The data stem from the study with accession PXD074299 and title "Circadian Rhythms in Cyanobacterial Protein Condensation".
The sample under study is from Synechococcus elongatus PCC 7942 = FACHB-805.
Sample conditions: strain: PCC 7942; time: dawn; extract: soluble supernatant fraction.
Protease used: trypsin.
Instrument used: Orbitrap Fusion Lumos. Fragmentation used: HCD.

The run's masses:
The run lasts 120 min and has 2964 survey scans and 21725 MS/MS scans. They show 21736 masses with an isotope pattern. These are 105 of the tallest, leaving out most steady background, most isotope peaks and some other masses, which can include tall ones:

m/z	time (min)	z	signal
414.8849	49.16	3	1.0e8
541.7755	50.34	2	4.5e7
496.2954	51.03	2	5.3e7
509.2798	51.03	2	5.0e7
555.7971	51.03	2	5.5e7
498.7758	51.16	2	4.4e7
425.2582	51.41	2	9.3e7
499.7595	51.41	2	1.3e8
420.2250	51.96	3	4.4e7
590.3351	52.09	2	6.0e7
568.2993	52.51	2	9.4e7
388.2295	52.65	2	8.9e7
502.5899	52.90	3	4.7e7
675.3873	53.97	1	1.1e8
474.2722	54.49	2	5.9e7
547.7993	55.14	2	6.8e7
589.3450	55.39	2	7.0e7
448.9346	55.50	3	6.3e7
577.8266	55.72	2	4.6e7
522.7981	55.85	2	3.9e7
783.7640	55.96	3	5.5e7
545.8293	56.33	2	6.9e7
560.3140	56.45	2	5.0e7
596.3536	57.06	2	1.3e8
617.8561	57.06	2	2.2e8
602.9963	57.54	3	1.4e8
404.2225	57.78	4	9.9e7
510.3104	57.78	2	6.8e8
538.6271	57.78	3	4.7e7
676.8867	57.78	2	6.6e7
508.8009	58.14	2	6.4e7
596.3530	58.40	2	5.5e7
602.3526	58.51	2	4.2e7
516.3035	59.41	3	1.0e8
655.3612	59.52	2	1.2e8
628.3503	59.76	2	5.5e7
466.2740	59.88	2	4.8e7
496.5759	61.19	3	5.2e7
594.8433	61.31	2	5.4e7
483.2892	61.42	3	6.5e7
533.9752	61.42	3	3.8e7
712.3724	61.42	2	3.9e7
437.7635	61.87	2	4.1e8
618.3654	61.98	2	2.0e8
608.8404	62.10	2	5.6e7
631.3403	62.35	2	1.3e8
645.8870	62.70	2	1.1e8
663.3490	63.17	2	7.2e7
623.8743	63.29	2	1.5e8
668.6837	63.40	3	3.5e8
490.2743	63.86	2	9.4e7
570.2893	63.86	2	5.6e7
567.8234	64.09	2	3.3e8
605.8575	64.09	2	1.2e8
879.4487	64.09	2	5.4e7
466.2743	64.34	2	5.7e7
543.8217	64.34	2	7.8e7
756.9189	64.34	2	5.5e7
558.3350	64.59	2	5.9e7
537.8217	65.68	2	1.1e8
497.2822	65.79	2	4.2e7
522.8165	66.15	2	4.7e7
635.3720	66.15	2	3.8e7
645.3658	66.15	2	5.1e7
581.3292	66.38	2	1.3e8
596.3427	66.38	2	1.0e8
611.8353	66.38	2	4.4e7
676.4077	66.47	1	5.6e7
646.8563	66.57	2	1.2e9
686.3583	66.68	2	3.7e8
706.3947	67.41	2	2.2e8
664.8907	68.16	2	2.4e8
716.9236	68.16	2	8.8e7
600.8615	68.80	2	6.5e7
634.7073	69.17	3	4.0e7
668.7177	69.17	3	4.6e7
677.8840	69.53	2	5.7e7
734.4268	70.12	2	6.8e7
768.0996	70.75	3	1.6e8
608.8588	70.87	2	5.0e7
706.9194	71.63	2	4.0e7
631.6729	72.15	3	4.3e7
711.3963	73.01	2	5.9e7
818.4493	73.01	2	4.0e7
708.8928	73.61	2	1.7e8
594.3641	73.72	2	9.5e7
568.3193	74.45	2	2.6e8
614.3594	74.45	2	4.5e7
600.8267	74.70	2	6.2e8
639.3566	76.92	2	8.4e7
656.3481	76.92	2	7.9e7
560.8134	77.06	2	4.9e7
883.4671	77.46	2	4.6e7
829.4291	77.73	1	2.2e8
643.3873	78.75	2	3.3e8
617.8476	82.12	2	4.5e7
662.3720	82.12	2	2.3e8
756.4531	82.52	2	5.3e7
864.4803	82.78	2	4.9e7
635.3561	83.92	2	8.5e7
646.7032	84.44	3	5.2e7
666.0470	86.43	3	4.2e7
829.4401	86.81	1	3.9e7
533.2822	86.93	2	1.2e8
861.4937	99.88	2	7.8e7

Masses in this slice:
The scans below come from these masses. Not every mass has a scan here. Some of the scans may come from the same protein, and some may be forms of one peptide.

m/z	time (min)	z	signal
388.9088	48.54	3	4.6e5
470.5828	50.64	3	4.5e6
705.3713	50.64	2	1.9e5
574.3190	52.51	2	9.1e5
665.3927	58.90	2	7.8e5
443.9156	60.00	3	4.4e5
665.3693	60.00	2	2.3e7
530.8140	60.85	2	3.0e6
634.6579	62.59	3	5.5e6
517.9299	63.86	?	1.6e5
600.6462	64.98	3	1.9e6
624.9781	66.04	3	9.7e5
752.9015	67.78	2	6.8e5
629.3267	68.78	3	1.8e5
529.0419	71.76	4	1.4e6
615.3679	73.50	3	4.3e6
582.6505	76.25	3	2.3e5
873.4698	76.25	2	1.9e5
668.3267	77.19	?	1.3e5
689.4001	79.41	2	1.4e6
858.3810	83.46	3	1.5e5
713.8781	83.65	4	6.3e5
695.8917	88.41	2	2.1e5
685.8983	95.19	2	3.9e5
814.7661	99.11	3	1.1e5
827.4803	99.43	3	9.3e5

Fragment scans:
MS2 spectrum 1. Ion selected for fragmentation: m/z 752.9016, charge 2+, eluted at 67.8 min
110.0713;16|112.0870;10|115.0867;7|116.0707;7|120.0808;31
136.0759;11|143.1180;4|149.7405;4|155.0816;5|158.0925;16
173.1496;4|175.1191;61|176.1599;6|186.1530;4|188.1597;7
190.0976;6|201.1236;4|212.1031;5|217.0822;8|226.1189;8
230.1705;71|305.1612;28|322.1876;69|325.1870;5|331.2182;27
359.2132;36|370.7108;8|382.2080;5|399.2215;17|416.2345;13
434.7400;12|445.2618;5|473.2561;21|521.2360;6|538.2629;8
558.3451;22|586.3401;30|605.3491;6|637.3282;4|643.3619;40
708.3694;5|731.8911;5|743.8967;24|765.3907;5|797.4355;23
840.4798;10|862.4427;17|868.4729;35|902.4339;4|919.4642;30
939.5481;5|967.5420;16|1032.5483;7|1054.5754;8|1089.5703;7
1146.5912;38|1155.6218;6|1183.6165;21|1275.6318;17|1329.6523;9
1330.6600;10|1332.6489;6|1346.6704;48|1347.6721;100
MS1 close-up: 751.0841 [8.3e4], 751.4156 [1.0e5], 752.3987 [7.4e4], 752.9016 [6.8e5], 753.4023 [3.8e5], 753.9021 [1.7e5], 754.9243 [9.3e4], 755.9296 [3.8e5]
Peak identities:
230.1705 whole tag
322.1876 y2
175.1191 y1
643.3619 b5
1146.5912 y12
359.2132 b1
868.4729 b8
120.0808 Imm-F
586.3401 b4
919.4642 y9
305.1612 y2-NH3
331.2182 a1
743.8967 p-H2O++
797.4355 b7
558.3451 a4
473.2561 b3
1183.6165 b11
862.4427 y8
158.0925 y1-NH3
967.5420 b9
416.2345 b2
840.4798 a8
112.0870 Imm-R-NH3
226.1189 internal PGA
538.2629 y4
1054.5754 b10
217.0822 internal SE
1089.5703 y11
1032.5483 y10
1155.6218 a11
521.2360 y4-NH3
445.2618 a3
325.1870 internal GLGP
212.1031 internal GPG
939.5481 a9
708.3694 y6
155.0816 internal GP
765.3907 y7
902.4339 y9-NH3
637.3282 y5
Plausible peptides:
1. (tmt)-EGGLGPGAVSEFR, 0.99

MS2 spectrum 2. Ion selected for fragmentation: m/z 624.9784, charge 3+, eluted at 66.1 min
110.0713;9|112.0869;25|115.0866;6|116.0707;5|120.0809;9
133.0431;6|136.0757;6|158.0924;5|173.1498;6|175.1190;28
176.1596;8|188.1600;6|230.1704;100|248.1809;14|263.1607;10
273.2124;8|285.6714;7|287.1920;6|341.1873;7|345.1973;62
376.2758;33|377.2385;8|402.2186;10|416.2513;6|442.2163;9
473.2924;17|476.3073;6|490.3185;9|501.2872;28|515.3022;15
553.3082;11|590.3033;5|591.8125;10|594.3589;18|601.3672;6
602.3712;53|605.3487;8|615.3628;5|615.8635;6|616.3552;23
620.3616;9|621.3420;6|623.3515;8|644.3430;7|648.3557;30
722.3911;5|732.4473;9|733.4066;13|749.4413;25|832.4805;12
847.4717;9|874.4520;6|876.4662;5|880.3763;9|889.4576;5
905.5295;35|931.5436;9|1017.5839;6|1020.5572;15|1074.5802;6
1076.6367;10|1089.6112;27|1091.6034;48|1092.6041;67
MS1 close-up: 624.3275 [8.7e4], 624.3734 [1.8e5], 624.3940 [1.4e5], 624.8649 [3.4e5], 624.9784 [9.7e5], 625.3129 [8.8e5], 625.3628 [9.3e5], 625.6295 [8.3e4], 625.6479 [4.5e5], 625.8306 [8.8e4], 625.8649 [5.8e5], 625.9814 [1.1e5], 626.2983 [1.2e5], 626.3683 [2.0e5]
Peak identities:
230.1704 whole tag
175.1190 y1
112.0869 Imm-R-NH3
553.3082 b2
442.2163 b5++
110.0713 Imm-H
341.1873 b3++
416.2513 b1
158.0924 y1-NH3
889.4576 y7
590.3033 y4
Plausible peptides:
1. (tmt)-WHQSDTGELTWQR, 0.90
Probable co-eluting peptide: (tmt)-DGVFPEK(tmt), charge 2, m/z 625.36; its peaks: y1 376.2758, b2 402.2186, b3 501.2872, y3 602.3712, b4 648.3557, y4 749.4413, b6 874.4520, y6 905.5295

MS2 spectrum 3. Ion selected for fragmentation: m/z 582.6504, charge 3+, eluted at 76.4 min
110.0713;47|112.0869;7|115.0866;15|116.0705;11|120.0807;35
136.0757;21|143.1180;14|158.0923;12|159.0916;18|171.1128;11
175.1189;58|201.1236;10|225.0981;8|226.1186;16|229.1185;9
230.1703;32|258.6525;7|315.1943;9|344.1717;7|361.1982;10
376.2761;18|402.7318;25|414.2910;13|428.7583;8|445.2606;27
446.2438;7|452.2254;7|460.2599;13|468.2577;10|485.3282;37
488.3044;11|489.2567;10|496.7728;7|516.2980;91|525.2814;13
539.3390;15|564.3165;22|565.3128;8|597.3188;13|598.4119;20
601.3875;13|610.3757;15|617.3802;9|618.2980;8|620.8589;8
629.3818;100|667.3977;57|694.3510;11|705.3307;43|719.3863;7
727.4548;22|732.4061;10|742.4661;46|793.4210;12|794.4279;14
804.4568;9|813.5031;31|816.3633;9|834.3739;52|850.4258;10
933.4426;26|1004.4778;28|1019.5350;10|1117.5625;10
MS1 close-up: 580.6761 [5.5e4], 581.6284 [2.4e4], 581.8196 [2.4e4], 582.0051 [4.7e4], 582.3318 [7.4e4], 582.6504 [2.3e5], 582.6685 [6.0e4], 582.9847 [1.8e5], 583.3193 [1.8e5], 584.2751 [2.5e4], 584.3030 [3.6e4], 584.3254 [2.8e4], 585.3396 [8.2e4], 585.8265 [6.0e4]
Peak identities:
629.3818 b4
516.2980 b3
175.1189 y1
834.3739 y6
742.4661 b5
705.3307 y5
230.1703 whole tag
813.5031 b6
1004.4778 y8
445.2606 b2
933.4426 y7
159.0916 Imm-W
143.1180 internal AV-CO
601.3875 a4
158.0923 y1-NH3
488.3044 a3
171.1128 internal AV
489.2567 y3
201.1236 internal VE-CO
1117.5625 y9
361.1982 y2
816.3633 y6-H2O
229.1185 internal VE
618.2980 y4
112.0869 Imm-R-NH3
344.1717 y2-NH3
Plausible peptides:
1. (tmt)-SQALLAVESEQWR, 0.99

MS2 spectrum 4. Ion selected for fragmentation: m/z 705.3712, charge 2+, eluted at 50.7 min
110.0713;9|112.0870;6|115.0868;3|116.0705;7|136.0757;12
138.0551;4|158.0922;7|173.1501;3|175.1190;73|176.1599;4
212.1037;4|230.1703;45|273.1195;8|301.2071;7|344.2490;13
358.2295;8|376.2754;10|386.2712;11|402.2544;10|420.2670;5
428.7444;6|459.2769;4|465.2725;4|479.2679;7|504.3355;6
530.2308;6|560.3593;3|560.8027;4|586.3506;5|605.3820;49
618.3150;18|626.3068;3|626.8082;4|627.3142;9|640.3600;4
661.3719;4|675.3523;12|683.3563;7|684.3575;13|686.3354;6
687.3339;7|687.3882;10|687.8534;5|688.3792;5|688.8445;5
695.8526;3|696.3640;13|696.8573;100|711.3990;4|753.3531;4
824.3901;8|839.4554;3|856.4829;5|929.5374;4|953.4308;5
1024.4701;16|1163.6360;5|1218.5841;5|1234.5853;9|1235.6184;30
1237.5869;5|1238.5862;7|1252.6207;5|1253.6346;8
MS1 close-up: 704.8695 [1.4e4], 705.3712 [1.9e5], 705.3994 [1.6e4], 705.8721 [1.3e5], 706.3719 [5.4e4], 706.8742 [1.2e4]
Peak identities:
696.8573 p-NH3++
175.1190 y1
230.1703 whole tag
1235.6184 b9
618.3150 b9++
1024.4701 y9
696.3640 p-H2O++
136.0757 Imm-Y
386.2712 b1
824.3901 y7
273.1195 y2-NH3
158.0922 y1-NH3
479.2679 b7++
428.7444 b6++
112.0870 Imm-R-NH3
1218.5841 b9-NH3
856.4829 b6
586.3506 b3
953.4308 y8
640.3600 b4-NH3
711.3990 b5-NH3
753.3531 y6
560.8027 b8++
839.4554 b6-NH3
Plausible peptides:
1. (tmt)-RAEAAQTYDR, 0.99

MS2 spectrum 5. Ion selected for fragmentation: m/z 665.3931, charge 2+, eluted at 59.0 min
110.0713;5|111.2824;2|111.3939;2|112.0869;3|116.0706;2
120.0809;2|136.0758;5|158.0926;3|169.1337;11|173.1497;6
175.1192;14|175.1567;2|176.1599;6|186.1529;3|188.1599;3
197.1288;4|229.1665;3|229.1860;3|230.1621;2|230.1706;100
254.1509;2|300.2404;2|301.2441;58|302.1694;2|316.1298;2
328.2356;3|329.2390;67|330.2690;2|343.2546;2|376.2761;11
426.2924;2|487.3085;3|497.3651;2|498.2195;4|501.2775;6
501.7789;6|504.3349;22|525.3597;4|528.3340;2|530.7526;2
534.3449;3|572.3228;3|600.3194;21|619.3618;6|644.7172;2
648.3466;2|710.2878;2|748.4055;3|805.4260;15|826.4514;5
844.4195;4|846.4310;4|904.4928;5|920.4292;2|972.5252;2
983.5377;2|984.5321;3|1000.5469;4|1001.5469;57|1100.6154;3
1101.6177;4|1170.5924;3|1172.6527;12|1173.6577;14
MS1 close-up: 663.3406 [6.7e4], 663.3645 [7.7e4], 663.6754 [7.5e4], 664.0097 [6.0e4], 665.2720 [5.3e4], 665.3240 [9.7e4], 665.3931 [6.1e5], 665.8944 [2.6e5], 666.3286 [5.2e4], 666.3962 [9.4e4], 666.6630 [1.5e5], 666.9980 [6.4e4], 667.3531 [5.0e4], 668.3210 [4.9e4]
Peak identities:
230.1706 whole tag
329.2390 b1
301.2441 a1
1001.5469 y7
504.3349 y2
805.4260 y5
169.1337 internal PV-CO
376.2761 y1
619.3618 y3
501.7789 y7++ isotope
501.2775 y7++
904.4928 y6
826.4514 b6
197.1288 internal PV
525.3597 b3
498.2195 internal PVGED
748.4055 y4
487.3085 y2-NH3
983.5377 y7-H2O
426.2924 b2
254.1509 internal PVG
497.3651 a3
Plausible peptides:
1. (tmt)-VPVGEDQK(tmt), 0.99

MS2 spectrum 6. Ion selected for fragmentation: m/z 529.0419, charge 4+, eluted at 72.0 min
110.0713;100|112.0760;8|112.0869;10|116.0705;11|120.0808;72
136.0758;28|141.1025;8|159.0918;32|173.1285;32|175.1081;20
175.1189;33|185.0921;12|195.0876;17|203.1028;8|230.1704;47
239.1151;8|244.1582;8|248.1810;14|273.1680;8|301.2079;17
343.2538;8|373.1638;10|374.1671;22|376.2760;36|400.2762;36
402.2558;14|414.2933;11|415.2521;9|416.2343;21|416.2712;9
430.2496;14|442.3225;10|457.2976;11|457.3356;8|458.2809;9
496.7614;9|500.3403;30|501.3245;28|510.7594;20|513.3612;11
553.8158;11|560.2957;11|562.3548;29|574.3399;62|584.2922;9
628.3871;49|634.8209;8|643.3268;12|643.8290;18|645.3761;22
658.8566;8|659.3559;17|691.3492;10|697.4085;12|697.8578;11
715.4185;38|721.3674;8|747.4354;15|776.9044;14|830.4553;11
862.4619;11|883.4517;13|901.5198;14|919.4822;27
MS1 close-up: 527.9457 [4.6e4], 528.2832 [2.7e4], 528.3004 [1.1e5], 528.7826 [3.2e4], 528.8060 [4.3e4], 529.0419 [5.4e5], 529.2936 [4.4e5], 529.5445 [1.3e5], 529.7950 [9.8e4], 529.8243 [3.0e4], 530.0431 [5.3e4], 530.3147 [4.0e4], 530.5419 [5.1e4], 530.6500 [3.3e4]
Peak identities: none
Plausible peptides: no confident match

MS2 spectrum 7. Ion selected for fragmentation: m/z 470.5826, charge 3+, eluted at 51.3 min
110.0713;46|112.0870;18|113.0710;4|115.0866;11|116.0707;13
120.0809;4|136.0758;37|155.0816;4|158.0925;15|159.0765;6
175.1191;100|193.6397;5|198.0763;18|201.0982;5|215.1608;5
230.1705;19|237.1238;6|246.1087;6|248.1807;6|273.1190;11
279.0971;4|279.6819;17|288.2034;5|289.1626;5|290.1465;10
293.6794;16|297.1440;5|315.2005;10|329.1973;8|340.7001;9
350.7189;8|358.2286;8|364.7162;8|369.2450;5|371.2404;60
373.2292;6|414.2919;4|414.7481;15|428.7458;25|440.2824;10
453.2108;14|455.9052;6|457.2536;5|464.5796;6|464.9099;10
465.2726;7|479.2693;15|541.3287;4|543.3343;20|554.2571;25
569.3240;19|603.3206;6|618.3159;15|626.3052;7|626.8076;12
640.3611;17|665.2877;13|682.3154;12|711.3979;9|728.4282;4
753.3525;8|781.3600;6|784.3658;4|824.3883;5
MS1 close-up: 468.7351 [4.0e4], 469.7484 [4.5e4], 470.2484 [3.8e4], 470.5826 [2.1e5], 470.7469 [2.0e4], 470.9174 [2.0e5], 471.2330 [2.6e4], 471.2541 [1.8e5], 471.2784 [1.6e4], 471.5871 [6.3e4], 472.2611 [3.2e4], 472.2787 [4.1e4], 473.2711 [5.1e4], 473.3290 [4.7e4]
The same neutral mass as scan 4, in a different charge state. Recurring here: scan 4's b6++, b7++, b9++, y1, y6 and y7.
Peak identities:
175.1191 y1
136.0758 Imm-Y
554.2571 y4
428.7458 b6++
230.1705 whole tag
569.3240 b3-NH3
112.0870 Imm-R-NH3
640.3611 b4-NH3
293.6794 b3++
158.0925 y1-NH3
618.3159 b9++
479.2693 b7++
453.2108 y3
665.2877 y5-NH3
682.3154 y5
273.1190 y2-NH3
464.9099 p-NH3+++
290.1465 y2
440.2824 b2-NH3
711.3979 b5-NH3
329.1973 b4++
753.3525 y6
364.7162 b5++
464.5796 p-H2O+++
824.3883 y7
193.6397 b1++
728.4282 b5
279.0971 internal YD
Plausible peptides:
1. (tmt)-RAEAAQTYDR, 0.99

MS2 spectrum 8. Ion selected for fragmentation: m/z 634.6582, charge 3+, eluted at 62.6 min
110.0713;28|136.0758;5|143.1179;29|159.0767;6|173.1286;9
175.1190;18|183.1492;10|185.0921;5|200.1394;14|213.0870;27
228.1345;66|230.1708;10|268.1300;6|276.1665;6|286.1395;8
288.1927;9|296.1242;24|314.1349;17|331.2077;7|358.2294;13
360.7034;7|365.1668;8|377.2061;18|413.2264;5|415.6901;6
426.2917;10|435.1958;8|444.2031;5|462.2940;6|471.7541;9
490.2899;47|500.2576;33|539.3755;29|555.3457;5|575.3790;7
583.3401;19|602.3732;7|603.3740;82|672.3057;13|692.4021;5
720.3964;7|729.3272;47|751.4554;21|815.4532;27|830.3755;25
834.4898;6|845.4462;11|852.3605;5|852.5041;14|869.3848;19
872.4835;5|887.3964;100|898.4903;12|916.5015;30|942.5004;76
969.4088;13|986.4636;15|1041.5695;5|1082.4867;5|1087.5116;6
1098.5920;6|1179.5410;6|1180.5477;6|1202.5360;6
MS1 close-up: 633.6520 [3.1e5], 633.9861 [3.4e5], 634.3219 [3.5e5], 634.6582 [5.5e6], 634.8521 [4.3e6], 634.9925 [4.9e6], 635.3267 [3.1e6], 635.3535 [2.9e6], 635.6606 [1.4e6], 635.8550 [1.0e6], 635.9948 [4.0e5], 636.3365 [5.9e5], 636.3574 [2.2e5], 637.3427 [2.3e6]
Peak identities:
887.3964 y9
603.3740 b3
490.2899 b2
729.3272 y7
500.2576 y4
916.5015 b6
539.3755 b3-CH4SO
110.0713 Imm-H
815.4532 b5
213.0870 internal PD
830.3755 y8
296.1242 internal PDT-H2O
751.4554 b5-CH4SO
869.3848 y9-H2O
377.2061 b1
175.1190 y1
314.1349 internal PDT
986.4636 y10
852.5041 b6-CH4SO
672.3057 y6
898.4903 b6-H2O
426.2917 b2-CH4SO
230.1708 whole tag
365.1668 y7++
435.1958 y9-H2O++
575.3790 a3
462.2940 a2
415.6901 y8++
276.1665 y2
159.0767 internal GT
1087.5116 y11
1202.5360 y12
444.2031 y9++
413.2264 y3
185.0921 internal PD-CO
Plausible peptides:
1. (tmt)-M(ox)LLPDTVGTGGDSHTR, 0.99

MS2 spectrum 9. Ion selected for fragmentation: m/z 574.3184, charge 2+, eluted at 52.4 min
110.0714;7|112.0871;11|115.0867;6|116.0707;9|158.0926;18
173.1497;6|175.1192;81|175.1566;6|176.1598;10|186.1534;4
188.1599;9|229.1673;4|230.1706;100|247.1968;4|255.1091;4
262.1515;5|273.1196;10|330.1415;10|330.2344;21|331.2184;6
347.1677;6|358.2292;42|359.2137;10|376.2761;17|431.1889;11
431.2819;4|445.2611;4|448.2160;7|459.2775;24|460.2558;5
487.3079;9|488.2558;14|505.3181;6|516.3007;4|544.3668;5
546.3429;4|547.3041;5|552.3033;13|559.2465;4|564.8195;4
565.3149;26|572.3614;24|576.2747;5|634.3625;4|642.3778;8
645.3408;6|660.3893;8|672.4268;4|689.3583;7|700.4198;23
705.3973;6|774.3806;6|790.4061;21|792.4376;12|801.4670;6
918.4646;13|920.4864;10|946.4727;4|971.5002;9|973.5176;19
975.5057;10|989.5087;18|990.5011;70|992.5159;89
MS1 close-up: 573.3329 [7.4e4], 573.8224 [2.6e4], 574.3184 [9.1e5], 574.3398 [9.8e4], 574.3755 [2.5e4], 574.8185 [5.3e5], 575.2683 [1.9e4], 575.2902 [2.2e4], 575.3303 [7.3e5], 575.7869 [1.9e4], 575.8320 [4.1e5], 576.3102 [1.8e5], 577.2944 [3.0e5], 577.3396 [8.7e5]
Peak identities:
230.1706 whole tag
175.1192 y1
358.2292 b1
565.3149 p-H2O++
459.2775 b2
572.3614 b3
700.4198 b4
330.2344 a1
790.4061 y7
973.5176 b7
158.0926 y1-NH3
112.0871 Imm-R-NH3
431.1889 y4-NH3
273.1196 y2-NH3
330.1415 y3-NH3
689.3583 y6
448.2160 y4
801.4670 b5
347.1677 y3
576.2747 y5
544.3668 a3
672.4268 a4
431.2819 a2
559.2465 y5-NH3
Plausible peptides:
1. (tmt)-QTLQTGDR, 0.99

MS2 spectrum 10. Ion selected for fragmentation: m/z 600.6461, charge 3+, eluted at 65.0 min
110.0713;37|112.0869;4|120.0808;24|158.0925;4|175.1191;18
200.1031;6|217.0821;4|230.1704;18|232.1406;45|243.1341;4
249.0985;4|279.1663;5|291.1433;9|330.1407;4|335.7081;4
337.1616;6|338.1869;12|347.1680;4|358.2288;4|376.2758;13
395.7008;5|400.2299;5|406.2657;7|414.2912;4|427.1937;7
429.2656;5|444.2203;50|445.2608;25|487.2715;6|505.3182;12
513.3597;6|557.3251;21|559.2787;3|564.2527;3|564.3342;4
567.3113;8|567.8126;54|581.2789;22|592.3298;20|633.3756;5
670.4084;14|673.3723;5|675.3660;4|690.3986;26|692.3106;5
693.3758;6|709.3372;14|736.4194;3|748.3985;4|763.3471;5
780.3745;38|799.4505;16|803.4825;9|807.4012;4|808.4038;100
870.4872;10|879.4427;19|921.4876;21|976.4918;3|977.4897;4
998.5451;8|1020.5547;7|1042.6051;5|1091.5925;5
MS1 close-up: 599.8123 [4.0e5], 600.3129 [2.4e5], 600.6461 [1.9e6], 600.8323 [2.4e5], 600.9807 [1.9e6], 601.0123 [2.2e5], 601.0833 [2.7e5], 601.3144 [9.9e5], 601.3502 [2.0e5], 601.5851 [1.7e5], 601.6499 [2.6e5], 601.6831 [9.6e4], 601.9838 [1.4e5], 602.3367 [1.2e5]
Peak identities:
808.4038 b6
444.2203 y4
232.1406 y2
780.3745 y7
110.0713 Imm-H
445.2608 b3
120.0808 Imm-F
581.2789 y5
921.4876 b7
592.3298 b4
879.4427 y8
230.1704 whole tag
175.1191 y1
709.3372 y6
291.1433 y5++
427.1937 y4-NH3
1020.5547 b8
200.1031 internal AQ
337.1616 internal AQH
693.3758 b5
763.3471 y7-NH3
1091.5925 b9
692.3106 y6-NH3
675.3660 b5-H2O
564.3342 a4
217.0821 internal TD
347.1680 y3
158.0925 y1-NH3
330.1407 y3-NH3
112.0869 Imm-R-NH3
564.2527 y5-NH3
Plausible peptides:
1. (tmt)-GGTFTDIVAQHPDGR, 0.99

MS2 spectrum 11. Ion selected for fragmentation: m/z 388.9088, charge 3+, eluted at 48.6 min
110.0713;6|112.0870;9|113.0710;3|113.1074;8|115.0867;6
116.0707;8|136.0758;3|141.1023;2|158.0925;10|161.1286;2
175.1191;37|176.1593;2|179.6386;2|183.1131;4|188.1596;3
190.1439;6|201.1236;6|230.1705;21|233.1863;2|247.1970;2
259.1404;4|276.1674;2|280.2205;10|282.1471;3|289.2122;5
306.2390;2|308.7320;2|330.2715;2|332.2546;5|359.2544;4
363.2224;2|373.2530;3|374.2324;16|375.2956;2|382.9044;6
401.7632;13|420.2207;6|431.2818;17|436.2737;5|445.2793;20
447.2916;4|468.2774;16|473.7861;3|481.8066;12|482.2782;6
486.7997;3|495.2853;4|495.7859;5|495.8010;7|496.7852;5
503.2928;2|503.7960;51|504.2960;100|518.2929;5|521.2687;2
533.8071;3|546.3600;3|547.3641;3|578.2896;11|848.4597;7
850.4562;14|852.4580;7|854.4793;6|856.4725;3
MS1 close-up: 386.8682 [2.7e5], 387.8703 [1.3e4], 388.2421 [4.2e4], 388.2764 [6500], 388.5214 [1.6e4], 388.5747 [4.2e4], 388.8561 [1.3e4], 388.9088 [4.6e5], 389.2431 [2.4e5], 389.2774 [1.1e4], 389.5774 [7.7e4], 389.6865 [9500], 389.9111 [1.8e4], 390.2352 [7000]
Peak identities:
175.1191 y1
230.1705 whole tag
445.2793 b5++
401.7632 b4++
578.2896 y6
158.0925 y1-NH3
112.0870 Imm-R-NH3
495.8010 b6++
382.9044 p-H2O+++
420.2207 y4
436.2737 b5-H2O++
259.1404 y2-NH3
486.7997 b6-H2O++
373.2530 b3++
521.2687 y5
276.1674 y2
Plausible peptides:
1. (tmt)-K(tmt)GTGSTR, 0.95

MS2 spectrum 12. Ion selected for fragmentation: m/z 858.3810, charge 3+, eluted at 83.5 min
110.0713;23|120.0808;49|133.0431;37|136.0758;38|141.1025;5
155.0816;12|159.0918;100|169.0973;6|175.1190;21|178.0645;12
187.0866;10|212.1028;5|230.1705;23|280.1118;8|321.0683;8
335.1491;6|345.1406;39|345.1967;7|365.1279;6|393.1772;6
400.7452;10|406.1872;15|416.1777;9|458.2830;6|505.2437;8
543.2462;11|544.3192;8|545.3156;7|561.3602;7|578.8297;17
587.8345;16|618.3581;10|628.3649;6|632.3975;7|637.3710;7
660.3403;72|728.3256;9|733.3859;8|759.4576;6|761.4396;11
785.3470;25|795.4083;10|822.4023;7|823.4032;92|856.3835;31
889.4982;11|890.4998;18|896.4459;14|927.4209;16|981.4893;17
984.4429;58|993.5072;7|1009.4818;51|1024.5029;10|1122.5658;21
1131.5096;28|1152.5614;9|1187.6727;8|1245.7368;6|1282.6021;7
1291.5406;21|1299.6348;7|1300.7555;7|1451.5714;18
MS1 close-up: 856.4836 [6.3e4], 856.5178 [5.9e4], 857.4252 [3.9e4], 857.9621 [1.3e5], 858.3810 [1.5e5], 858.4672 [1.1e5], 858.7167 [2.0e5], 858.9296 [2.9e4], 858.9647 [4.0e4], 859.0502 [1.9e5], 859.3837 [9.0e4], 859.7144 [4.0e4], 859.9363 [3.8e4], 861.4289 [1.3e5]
Peak identities:
159.0918 Imm-W
823.4032 b5
660.3403 b4
984.4429 y10
1009.4818 b6
120.0808 Imm-F
136.0758 Imm-Y
133.0431 Imm-C(cam)
856.3835 y8
1131.5096 y11
785.3470 y7
110.0713 Imm-H
230.1705 whole tag
175.1190 y1
1291.5406 y12
1122.5658 b7
1451.5714 y13
981.4893 a6
927.4209 y9
406.1872 y3
543.2462 y4
795.4083 a5
728.3256 y6
321.0683 internal C(cam)C(cam)
345.1967 b1
1282.6021 b8
545.3156 b3
365.1279 internal C(cam)FG
458.2830 b2
335.1491 y2
393.1772 y7++
Plausible peptides:
1. (tmt)-DLSDYWLC(cam)C(cam)FGAAGGQHAC(cam)R, 0.99
Probable co-eluting peptide: (tmt)-RVSIDSVTSVFQQYDASSVVR, charge 3, m/z 858.12; its peaks: y6 618.3581, y7 733.3859, y8 896.4459, y9 1024.5029, y10 1152.5614, y11 1299.6348

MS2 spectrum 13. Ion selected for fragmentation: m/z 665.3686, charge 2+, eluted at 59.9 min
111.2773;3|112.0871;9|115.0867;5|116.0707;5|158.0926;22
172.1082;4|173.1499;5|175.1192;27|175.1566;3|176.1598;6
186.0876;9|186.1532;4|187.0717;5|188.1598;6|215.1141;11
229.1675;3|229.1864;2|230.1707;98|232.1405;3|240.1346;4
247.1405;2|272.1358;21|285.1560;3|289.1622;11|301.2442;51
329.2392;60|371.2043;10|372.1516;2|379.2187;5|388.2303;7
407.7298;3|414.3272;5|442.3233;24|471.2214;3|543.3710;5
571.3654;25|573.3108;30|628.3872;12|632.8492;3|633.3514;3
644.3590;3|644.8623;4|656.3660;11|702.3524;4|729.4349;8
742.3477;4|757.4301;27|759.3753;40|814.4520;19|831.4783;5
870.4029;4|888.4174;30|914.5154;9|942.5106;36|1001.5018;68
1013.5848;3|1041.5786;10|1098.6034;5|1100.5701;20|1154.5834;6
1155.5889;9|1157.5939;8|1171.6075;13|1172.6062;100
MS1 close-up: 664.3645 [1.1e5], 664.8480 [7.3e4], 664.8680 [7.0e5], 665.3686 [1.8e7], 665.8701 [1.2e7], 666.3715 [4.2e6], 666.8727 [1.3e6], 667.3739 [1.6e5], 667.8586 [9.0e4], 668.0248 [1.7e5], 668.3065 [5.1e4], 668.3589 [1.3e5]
Peak identities:
230.1707 whole tag
1001.5018 y10
329.2392 b1
301.2442 a1
759.3753 y8
942.5106 b7
573.3108 y6
888.4174 y9
175.1192 y1
757.4301 b5
571.3654 b3
442.3233 b2
158.0926 y1-NH3
272.1358 y3-NH3
814.4520 b6
628.3872 b4
215.1141 y2-NH3
656.3660 p-H2O++
289.1622 y3
371.2043 y4-NH3
1041.5786 b8
112.0871 Imm-R-NH3
186.0876 internal GQ
914.5154 a7
729.4349 a5
388.2303 y4
543.3710 a3
414.3272 a2
187.0717 internal EG
1098.6034 b9
702.3524 y7
742.3477 y8-NH3
870.4029 y9-H2O
232.1405 y2
285.1560 internal GQV
1013.5848 a8
372.1516 internal GEGQ
Plausible peptides:
1. (tmt)-VLEGEGQVGGR, 0.99

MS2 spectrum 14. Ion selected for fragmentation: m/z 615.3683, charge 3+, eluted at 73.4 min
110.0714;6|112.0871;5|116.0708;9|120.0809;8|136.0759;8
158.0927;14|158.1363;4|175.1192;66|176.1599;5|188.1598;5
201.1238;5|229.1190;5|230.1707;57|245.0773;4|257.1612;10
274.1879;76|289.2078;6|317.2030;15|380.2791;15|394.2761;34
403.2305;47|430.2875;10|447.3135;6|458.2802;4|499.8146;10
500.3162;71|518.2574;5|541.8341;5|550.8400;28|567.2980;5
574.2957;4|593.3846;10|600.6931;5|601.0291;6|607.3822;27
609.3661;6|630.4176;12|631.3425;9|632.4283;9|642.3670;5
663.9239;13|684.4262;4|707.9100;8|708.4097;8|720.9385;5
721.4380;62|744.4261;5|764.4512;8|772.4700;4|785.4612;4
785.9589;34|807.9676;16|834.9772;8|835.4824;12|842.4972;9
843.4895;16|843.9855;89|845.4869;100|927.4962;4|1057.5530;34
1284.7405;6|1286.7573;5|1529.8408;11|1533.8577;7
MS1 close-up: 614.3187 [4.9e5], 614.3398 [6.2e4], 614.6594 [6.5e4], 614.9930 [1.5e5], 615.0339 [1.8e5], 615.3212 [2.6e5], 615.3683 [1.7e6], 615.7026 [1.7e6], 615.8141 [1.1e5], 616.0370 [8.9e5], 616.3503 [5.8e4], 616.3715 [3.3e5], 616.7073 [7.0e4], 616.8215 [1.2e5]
Peak identities:
274.1879 y2
500.3162 b5++
175.1192 y1
721.4380 b9++
230.1707 whole tag
403.2305 y3
1057.5530 y9
785.9589 b10++
394.2761 b3++
550.8400 b6++
607.3822 b7++
317.2030 b1
158.0927 y1-NH3
663.9239 b8++
257.1612 y2-NH3
430.2875 b2
631.3425 y5
764.4512 y11++
708.4097 y10++ isotope
707.9100 y10++
289.2078 a1
609.3661 p-H2O+++
229.1190 internal LD
541.8341 b6-H2O++
518.2574 y4
744.4261 y6
112.0871 Imm-R-NH3
201.1238 internal LD-CO
245.0773 internal DE
Plausible peptides:
1. (tmt)-SLK(tmt)PDTILDEVR, 0.99

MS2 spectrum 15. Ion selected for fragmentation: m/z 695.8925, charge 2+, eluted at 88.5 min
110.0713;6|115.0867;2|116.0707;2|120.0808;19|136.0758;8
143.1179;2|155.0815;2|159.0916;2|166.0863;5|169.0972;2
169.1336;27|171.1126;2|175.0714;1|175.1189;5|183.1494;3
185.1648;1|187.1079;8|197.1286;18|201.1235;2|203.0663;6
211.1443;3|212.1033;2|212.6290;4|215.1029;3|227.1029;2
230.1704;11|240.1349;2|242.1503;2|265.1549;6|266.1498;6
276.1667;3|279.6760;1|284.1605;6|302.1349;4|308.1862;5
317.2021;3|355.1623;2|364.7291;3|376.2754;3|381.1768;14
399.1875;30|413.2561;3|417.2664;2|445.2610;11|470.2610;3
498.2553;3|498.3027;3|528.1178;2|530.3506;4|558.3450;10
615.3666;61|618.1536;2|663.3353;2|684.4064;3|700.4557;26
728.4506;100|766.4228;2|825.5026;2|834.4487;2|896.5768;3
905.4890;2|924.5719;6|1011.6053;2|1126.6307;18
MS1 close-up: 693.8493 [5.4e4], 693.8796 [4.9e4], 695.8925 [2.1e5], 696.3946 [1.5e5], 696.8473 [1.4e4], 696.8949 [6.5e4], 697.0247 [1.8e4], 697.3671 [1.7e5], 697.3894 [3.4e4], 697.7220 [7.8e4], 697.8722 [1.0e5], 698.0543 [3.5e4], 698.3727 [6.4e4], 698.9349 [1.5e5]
Peak identities:
728.4506 b5
615.3666 b4
399.1875 internal PVSD
169.1336 internal PV-CO
700.4557 a5
120.0808 Imm-F
197.1286 internal PV
1126.6307 b9
445.2610 b2
230.1704 whole tag
558.3450 b3
187.1079 internal VS
203.0663 internal SD
284.1605 internal PVS
924.5719 b7
266.1498 internal PVS-H2O
265.1549 y2
166.0863 y1
302.1349 internal VSD
530.3506 a3
498.2553 internal PVSDV
317.2021 b1
896.5768 a7
183.1494 internal LP-CO
215.1029 internal DV
211.1443 internal LP
825.5026 b6
242.1503 internal QL
417.2664 a2
171.1126 internal LG
143.1179 internal LG-CO
169.0972 internal VS-H2O
1011.6053 b8
663.3353 y6
175.0714 internal SD-CO
Plausible peptides:
1. (tmt)-SQLGLPVSDVF, 0.99

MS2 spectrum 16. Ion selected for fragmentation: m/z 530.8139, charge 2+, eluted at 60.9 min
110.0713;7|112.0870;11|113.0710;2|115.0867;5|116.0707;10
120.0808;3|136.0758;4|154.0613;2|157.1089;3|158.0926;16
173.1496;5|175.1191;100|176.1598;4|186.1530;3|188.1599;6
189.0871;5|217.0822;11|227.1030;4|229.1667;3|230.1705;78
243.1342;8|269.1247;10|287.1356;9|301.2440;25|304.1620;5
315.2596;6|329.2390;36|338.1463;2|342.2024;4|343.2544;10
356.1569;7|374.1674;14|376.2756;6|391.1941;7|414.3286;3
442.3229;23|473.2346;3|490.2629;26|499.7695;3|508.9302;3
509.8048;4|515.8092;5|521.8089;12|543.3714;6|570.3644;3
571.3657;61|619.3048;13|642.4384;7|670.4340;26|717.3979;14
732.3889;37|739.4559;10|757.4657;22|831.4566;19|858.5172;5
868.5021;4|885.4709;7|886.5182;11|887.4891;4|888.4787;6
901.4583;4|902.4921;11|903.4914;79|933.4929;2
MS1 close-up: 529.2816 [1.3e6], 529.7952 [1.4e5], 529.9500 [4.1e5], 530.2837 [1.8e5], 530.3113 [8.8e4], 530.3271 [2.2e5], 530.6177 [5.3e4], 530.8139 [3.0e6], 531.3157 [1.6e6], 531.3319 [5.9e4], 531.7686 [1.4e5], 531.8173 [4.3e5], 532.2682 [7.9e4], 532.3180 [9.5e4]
Peak identities:
175.1191 y1
230.1705 whole tag
571.3657 b3
732.3889 y6
329.2390 b1
490.2629 y4
670.4340 b4
301.2440 a1
442.3229 b2
757.4657 b5
158.0926 y1-NH3
374.1674 y3-NH3
619.3048 y5
521.8089 p-H2O++
217.0822 internal SE
112.0870 Imm-R-NH3
739.4559 b5-H2O
287.1356 y2-NH3
243.1342 internal IE
391.1941 y3
642.4384 a4
543.3714 a3
304.1620 y2
189.0871 internal SE-CO
342.2024 internal IEV
868.5021 b6-H2O
473.2346 y4-NH3
414.3286 a2
157.1089 y1-H2O
Plausible peptides:
1. (tmt)-VIEVSER, 0.99

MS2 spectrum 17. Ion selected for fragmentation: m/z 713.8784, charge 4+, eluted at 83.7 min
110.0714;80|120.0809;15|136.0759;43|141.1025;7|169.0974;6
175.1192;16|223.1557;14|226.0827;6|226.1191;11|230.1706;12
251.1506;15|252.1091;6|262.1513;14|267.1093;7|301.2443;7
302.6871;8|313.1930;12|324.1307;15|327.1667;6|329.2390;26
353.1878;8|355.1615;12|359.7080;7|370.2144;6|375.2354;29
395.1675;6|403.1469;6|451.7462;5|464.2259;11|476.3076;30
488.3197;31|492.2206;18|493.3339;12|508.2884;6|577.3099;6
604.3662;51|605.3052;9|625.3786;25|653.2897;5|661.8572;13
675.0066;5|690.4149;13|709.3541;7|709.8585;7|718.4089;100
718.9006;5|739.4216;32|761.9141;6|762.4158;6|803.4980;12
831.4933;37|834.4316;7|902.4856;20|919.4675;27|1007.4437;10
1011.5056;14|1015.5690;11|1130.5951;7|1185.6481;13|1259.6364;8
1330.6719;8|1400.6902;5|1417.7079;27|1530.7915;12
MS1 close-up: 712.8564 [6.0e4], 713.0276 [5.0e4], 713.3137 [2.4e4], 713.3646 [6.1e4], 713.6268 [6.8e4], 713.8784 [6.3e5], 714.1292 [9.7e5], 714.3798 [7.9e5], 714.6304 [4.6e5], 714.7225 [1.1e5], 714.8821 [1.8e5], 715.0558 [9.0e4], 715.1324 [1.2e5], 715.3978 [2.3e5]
Peak identities:
718.4089 b4
110.0714 Imm-H
604.3662 b3
136.0759 Imm-Y
831.4933 b5
739.4216 y6
488.3197 y4
476.3076 b2
375.2354 y3
1417.7079 y12
919.4675 b15++
329.2390 b1
625.3786 y5
902.4856 y7
492.2206 internal PAGEH
175.1192 y1
120.0809 Imm-F
324.1307 internal GEH
251.1506 internal HL
262.1513 y2
223.1557 internal HL-CO
1011.5056 y18++
661.8572 b10++
690.4149 a4
1185.6481 b9
313.1930 y5++
355.1615 internal PAGE
803.4980 a5
1530.7915 y13
230.1706 whole tag
226.1191 internal PAG
1015.5690 y8
605.3052 internal PAGEHL
1330.6719 y11
1259.6364 y10
141.1025 internal PA-CO
834.4316 y14++
1130.5951 y9
301.2443 a1
267.1093 internal EH
709.8585 y12++ isotope
709.3541 y12++
395.1675 internal AGEH
762.4158 b12++ isotope
252.1091 internal NH
761.9141 b12++
169.0974 internal PA
370.2144 y6++
403.1469 internal SAED
508.2884 y8++
451.7462 y7++
1400.6902 y12-NH3
Plausible peptides:
1. (tmt)-VFQNLPAGEHLSAEDLYNHLLSR, 0.99

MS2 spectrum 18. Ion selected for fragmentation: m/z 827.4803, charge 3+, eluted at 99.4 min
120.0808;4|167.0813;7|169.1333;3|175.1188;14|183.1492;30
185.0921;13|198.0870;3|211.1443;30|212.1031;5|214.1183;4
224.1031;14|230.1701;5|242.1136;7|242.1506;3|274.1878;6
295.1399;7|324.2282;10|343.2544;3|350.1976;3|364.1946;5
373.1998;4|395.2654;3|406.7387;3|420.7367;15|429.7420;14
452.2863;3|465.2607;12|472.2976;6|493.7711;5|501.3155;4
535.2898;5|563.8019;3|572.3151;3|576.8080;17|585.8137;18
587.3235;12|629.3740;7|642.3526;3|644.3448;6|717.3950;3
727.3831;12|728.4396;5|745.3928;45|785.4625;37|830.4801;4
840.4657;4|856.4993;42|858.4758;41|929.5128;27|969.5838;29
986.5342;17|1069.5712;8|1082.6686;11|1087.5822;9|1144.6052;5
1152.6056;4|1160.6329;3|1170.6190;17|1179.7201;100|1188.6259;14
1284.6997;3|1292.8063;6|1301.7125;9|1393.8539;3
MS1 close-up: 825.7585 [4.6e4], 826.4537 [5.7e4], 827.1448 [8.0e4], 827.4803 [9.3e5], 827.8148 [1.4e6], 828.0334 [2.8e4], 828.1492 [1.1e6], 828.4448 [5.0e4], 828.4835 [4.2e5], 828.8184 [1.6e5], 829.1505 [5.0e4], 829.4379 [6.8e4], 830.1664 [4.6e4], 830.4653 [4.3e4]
Peak identities:
1179.7201 y11
745.3928 b5
856.4993 y8
858.4758 b6
785.4625 y7
183.1492 internal LP-CO
211.1443 internal LP
969.5838 y9
929.5128 b7
986.5342 b8
1170.6190 b10-H2O
175.1188 y1
1188.6259 b10
587.3235 b3
727.3831 b5-H2O
1082.6686 y10
324.2282 internal LPL
1087.5822 b9
1301.7125 b11
629.3740 y5
472.2976 b2
274.1878 y2
644.3448 b4
1292.8063 y12
230.1701 whole tag
728.4396 y6
501.3155 y4
840.4657 b6-H2O
830.4801 a6
242.1506 internal LAG
1393.8539 y13
343.2544 b1
717.3950 a5
395.2654 internal PLLA
1160.6329 a10
452.2863 internal PLLAG
Plausible peptides:
1. (tmt)-LEDGTLAGTTLPLLAGVQNLVR, 0.99

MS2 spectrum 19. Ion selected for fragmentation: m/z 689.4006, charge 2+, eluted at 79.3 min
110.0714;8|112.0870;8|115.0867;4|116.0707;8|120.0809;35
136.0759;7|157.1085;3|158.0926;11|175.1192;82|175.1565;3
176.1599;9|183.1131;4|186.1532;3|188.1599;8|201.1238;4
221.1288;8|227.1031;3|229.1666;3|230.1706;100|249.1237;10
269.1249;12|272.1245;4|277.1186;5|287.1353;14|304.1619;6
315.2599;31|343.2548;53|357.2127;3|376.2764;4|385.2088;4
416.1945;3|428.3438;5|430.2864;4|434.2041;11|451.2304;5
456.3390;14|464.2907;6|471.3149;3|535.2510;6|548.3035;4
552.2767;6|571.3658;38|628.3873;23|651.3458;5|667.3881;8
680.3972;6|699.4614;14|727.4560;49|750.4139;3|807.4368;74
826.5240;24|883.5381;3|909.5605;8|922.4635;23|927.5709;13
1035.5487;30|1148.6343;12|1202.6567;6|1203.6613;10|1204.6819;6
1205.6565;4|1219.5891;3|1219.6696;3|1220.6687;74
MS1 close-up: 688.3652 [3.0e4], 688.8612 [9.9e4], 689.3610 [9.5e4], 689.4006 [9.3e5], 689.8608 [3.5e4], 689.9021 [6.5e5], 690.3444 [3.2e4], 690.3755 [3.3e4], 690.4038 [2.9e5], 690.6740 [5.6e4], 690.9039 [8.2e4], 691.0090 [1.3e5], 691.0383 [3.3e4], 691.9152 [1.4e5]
Peak identities:
230.1706 whole tag
175.1192 y1
807.4368 y7
343.2548 b1
727.4560 b5
571.3658 b3
120.0809 Imm-F
315.2599 a1
1035.5487 y9
826.5240 b6
628.3873 b4
922.4635 y8
456.3390 b2
699.4614 a5
287.1353 y2-NH3
927.5709 b7
158.0926 y1-NH3
434.2041 y3-NH3
249.1237 internal TF
112.0870 Imm-R-NH3
221.1288 internal TF-CO
909.5605 b7-H2O
680.3972 p-H2O++
535.2510 y4-NH3
304.1619 y2
552.2767 y4
277.1186 internal FE
451.2304 y3
651.3458 y5
428.3438 a2
183.1131 internal VT-H2O
201.1238 internal VT
272.1245 internal DGV
385.2088 internal IDGV
750.4139 y6
357.2127 internal GVVT
157.1085 y1-H2O
Plausible peptides:
1. (tmt)-LIDGVVTFER, 0.99

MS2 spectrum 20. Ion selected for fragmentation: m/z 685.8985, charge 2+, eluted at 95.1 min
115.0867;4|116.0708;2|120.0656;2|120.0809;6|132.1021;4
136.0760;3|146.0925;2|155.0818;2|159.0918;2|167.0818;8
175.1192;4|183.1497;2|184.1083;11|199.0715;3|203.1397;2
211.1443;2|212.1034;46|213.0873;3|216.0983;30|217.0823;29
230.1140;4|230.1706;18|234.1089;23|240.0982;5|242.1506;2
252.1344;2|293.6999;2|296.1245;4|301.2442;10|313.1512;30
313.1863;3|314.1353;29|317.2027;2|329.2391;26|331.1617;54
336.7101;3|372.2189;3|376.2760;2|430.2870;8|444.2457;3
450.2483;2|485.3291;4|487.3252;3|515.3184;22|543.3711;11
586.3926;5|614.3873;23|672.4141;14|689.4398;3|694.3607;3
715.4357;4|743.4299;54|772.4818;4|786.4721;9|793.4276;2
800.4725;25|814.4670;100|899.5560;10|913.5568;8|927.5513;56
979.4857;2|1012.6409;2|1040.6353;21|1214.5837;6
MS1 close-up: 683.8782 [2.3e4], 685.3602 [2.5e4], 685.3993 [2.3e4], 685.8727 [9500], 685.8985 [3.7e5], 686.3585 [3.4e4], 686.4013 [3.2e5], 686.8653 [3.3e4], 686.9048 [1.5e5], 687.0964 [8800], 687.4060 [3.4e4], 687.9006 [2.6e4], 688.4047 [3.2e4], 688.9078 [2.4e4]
Peak identities:
814.4670 b5
927.5513 b6
743.4299 b4
331.1617 y3
212.1034 internal PN
313.1512 y3-H2O
216.0983 y2-H2O
314.1353 y3-NH3
217.0823 y2-NH3
329.2391 b1
614.3873 b3
234.1089 y2
515.3184 b2
1040.6353 b7
230.1706 whole tag
184.1083 internal PN-CO
301.2442 a1
899.5560 a6
786.4721 a5
586.3926 a3
715.4357 a4
487.3252 a2
444.2457 y4
211.1443 internal LP
1012.6409 a7
183.1497 internal LP-CO
159.0918 Imm-W
120.0656 y1
Plausible peptides:
1. (tmt)-VWVEALLPNT, 0.99
Probable co-eluting peptide: (tmt)-YTEAVEQFR, charge 2, m/z 686.36; its peaks: y1 175.1192, y3 450.2483, b4 694.3607, b5 793.4276, y8 979.4857

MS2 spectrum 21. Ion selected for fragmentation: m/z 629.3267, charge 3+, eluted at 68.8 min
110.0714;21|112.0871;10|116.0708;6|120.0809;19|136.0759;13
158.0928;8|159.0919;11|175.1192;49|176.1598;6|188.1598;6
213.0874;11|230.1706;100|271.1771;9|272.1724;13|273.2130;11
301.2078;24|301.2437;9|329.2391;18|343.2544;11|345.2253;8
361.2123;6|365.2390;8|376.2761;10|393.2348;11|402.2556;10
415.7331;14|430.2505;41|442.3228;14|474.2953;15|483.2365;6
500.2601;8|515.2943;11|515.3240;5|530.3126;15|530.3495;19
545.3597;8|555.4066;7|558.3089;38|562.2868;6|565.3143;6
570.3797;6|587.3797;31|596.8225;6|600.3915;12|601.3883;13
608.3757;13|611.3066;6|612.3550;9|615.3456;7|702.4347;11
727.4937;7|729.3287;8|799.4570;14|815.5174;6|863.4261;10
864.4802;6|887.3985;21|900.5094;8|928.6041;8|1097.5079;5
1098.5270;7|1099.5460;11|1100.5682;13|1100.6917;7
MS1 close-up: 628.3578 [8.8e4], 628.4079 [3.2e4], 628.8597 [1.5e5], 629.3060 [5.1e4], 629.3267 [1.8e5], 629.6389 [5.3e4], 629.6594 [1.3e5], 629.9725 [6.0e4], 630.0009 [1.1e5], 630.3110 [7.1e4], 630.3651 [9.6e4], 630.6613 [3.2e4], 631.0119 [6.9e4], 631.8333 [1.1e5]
Against scan 8, this peptide measures about 15.99 Da lighter. Shared peaks include scan 8's y1, y4, y7 and y9. Shifted by that mass: that scan's b1 to 361.2123, b2 to 474.2953, b3 to 587.3797, b5 to 799.4570, b6 to 900.5094.
Peak identities:
230.1706 whole tag
175.1192 y1
587.3797 b3
110.0714 Imm-H
887.3985 y9
474.2953 b2
799.4570 b5
112.0871 Imm-R-NH3
158.0928 y1-NH3
500.2601 y4
900.5094 b6
729.3287 y7
483.2365 y4-NH3
361.2123 b1
Plausible peptides:
1. (tmt)-MLLPDTVGTGGDSHTR, 0.99

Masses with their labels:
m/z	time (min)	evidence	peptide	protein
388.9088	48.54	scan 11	(tmt)-K(tmt)GTGSTR	rpmA
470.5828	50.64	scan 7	(tmt)-RAEAAQTYDR	Uncharacterized protein (Q31NH5)
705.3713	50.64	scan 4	(tmt)-RAEAAQTYDR	Uncharacterized protein (Q31NH5)
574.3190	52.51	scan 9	(tmt)-QTLQTGDR	5-oxoprolinase (ATP-hydrolyzing) (Q31KJ9)
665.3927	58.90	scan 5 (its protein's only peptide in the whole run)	(tmt)-VPVGEDQK(tmt)	trpS (rests on one peptide)
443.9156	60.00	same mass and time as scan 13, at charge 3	(tmt)-VLEGEGQVGGR	Aconitate hydratase B (Q31PT6)
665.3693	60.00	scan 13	(tmt)-VLEGEGQVGGR	Aconitate hydratase B (Q31PT6)
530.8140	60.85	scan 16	(tmt)-VIEVSER	5-oxoprolinase (ATP-hydrolyzing) (Q31KJ9)
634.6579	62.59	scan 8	(tmt)-M(ox)LLPDTVGTGGDSHTR	Aconitate hydratase B (Q31PT6)
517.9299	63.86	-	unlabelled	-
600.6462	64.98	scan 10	(tmt)-GGTFTDIVAQHPDGR	5-oxoprolinase (ATP-hydrolyzing) (Q31KJ9)
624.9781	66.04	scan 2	(tmt)-WHQSDTGELTWQR	Putative N-acetylglucosamine-6-phosphate deacetylase (Q8GMR2)
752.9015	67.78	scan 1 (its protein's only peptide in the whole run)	(tmt)-EGGLGPGAVSEFR	Coenzyme Q-binding protein COQ10 START domain-containing protein (Q935Y1) (rests on one peptide)
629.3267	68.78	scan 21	(tmt)-MLLPDTVGTGGDSHTR	Aconitate hydratase B (Q31PT6)
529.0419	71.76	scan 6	unlabelled	-
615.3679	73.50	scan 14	(tmt)-SLK(tmt)PDTILDEVR	Aconitate hydratase B (Q31PT6)
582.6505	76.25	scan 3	(tmt)-SQALLAVESEQWR	DNA 3'-5' helicase (Q31P32)
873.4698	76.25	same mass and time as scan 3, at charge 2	(tmt)-SQALLAVESEQWR	DNA 3'-5' helicase (Q31P32)
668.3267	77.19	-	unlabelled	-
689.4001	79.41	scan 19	(tmt)-LIDGVVTFER	rpmA
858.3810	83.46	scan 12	(tmt)-DLSDYWLC(cam)C(cam)FGAAGGQHAC(cam)R	5-oxoprolinase (ATP-hydrolyzing) (Q31KJ9)
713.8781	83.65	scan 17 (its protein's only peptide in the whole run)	(tmt)-VFQNLPAGEHLSAEDLYNHLLSR	fur (rests on one peptide)
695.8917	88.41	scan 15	(tmt)-SQLGLPVSDVF	Aconitate hydratase B (Q31PT6)
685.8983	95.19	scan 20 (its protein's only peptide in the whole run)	(tmt)-VWVEALLPNT	Exonuclease (Q31RN6) (rests on one peptide)
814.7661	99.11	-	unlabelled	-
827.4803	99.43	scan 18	(tmt)-LEDGTLAGTTLPLLAGVQNLVR	Putative N-acetylglucosamine-6-phosphate deacetylase (Q8GMR2)

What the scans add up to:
- Scans 2 and 18: 2 peptides of Putative N-acetylglucosamine-6-phosphate deacetylase (sek0030, Q8GMR2). These scans cover residues 315-336 and 379-391 of its 404 residues.
- Scans 8, 13, 14, 15 and 21: 4 peptides of Aconitate hydratase B (Synpcc7942_0903, Q31PT6). These scans cover residues 319-330, 349-359, 476-491 and 713-723 of its 861 residues.
- Scans 9, 10, 12 and 16: 4 peptides of 5-oxoprolinase (ATP-hydrolyzing) (Synpcc7942_2390, Q31KJ9). These scans cover residues 29-43, 141-147, 464-483 and 659-666 of its 1229 residues.
- Scans 11 and 19: 2 peptides of Large ribosomal subunit protein bL27 (rpmA, Q9Z3H6). These scans cover residues 5-11 and 62-71 of its 88 residues.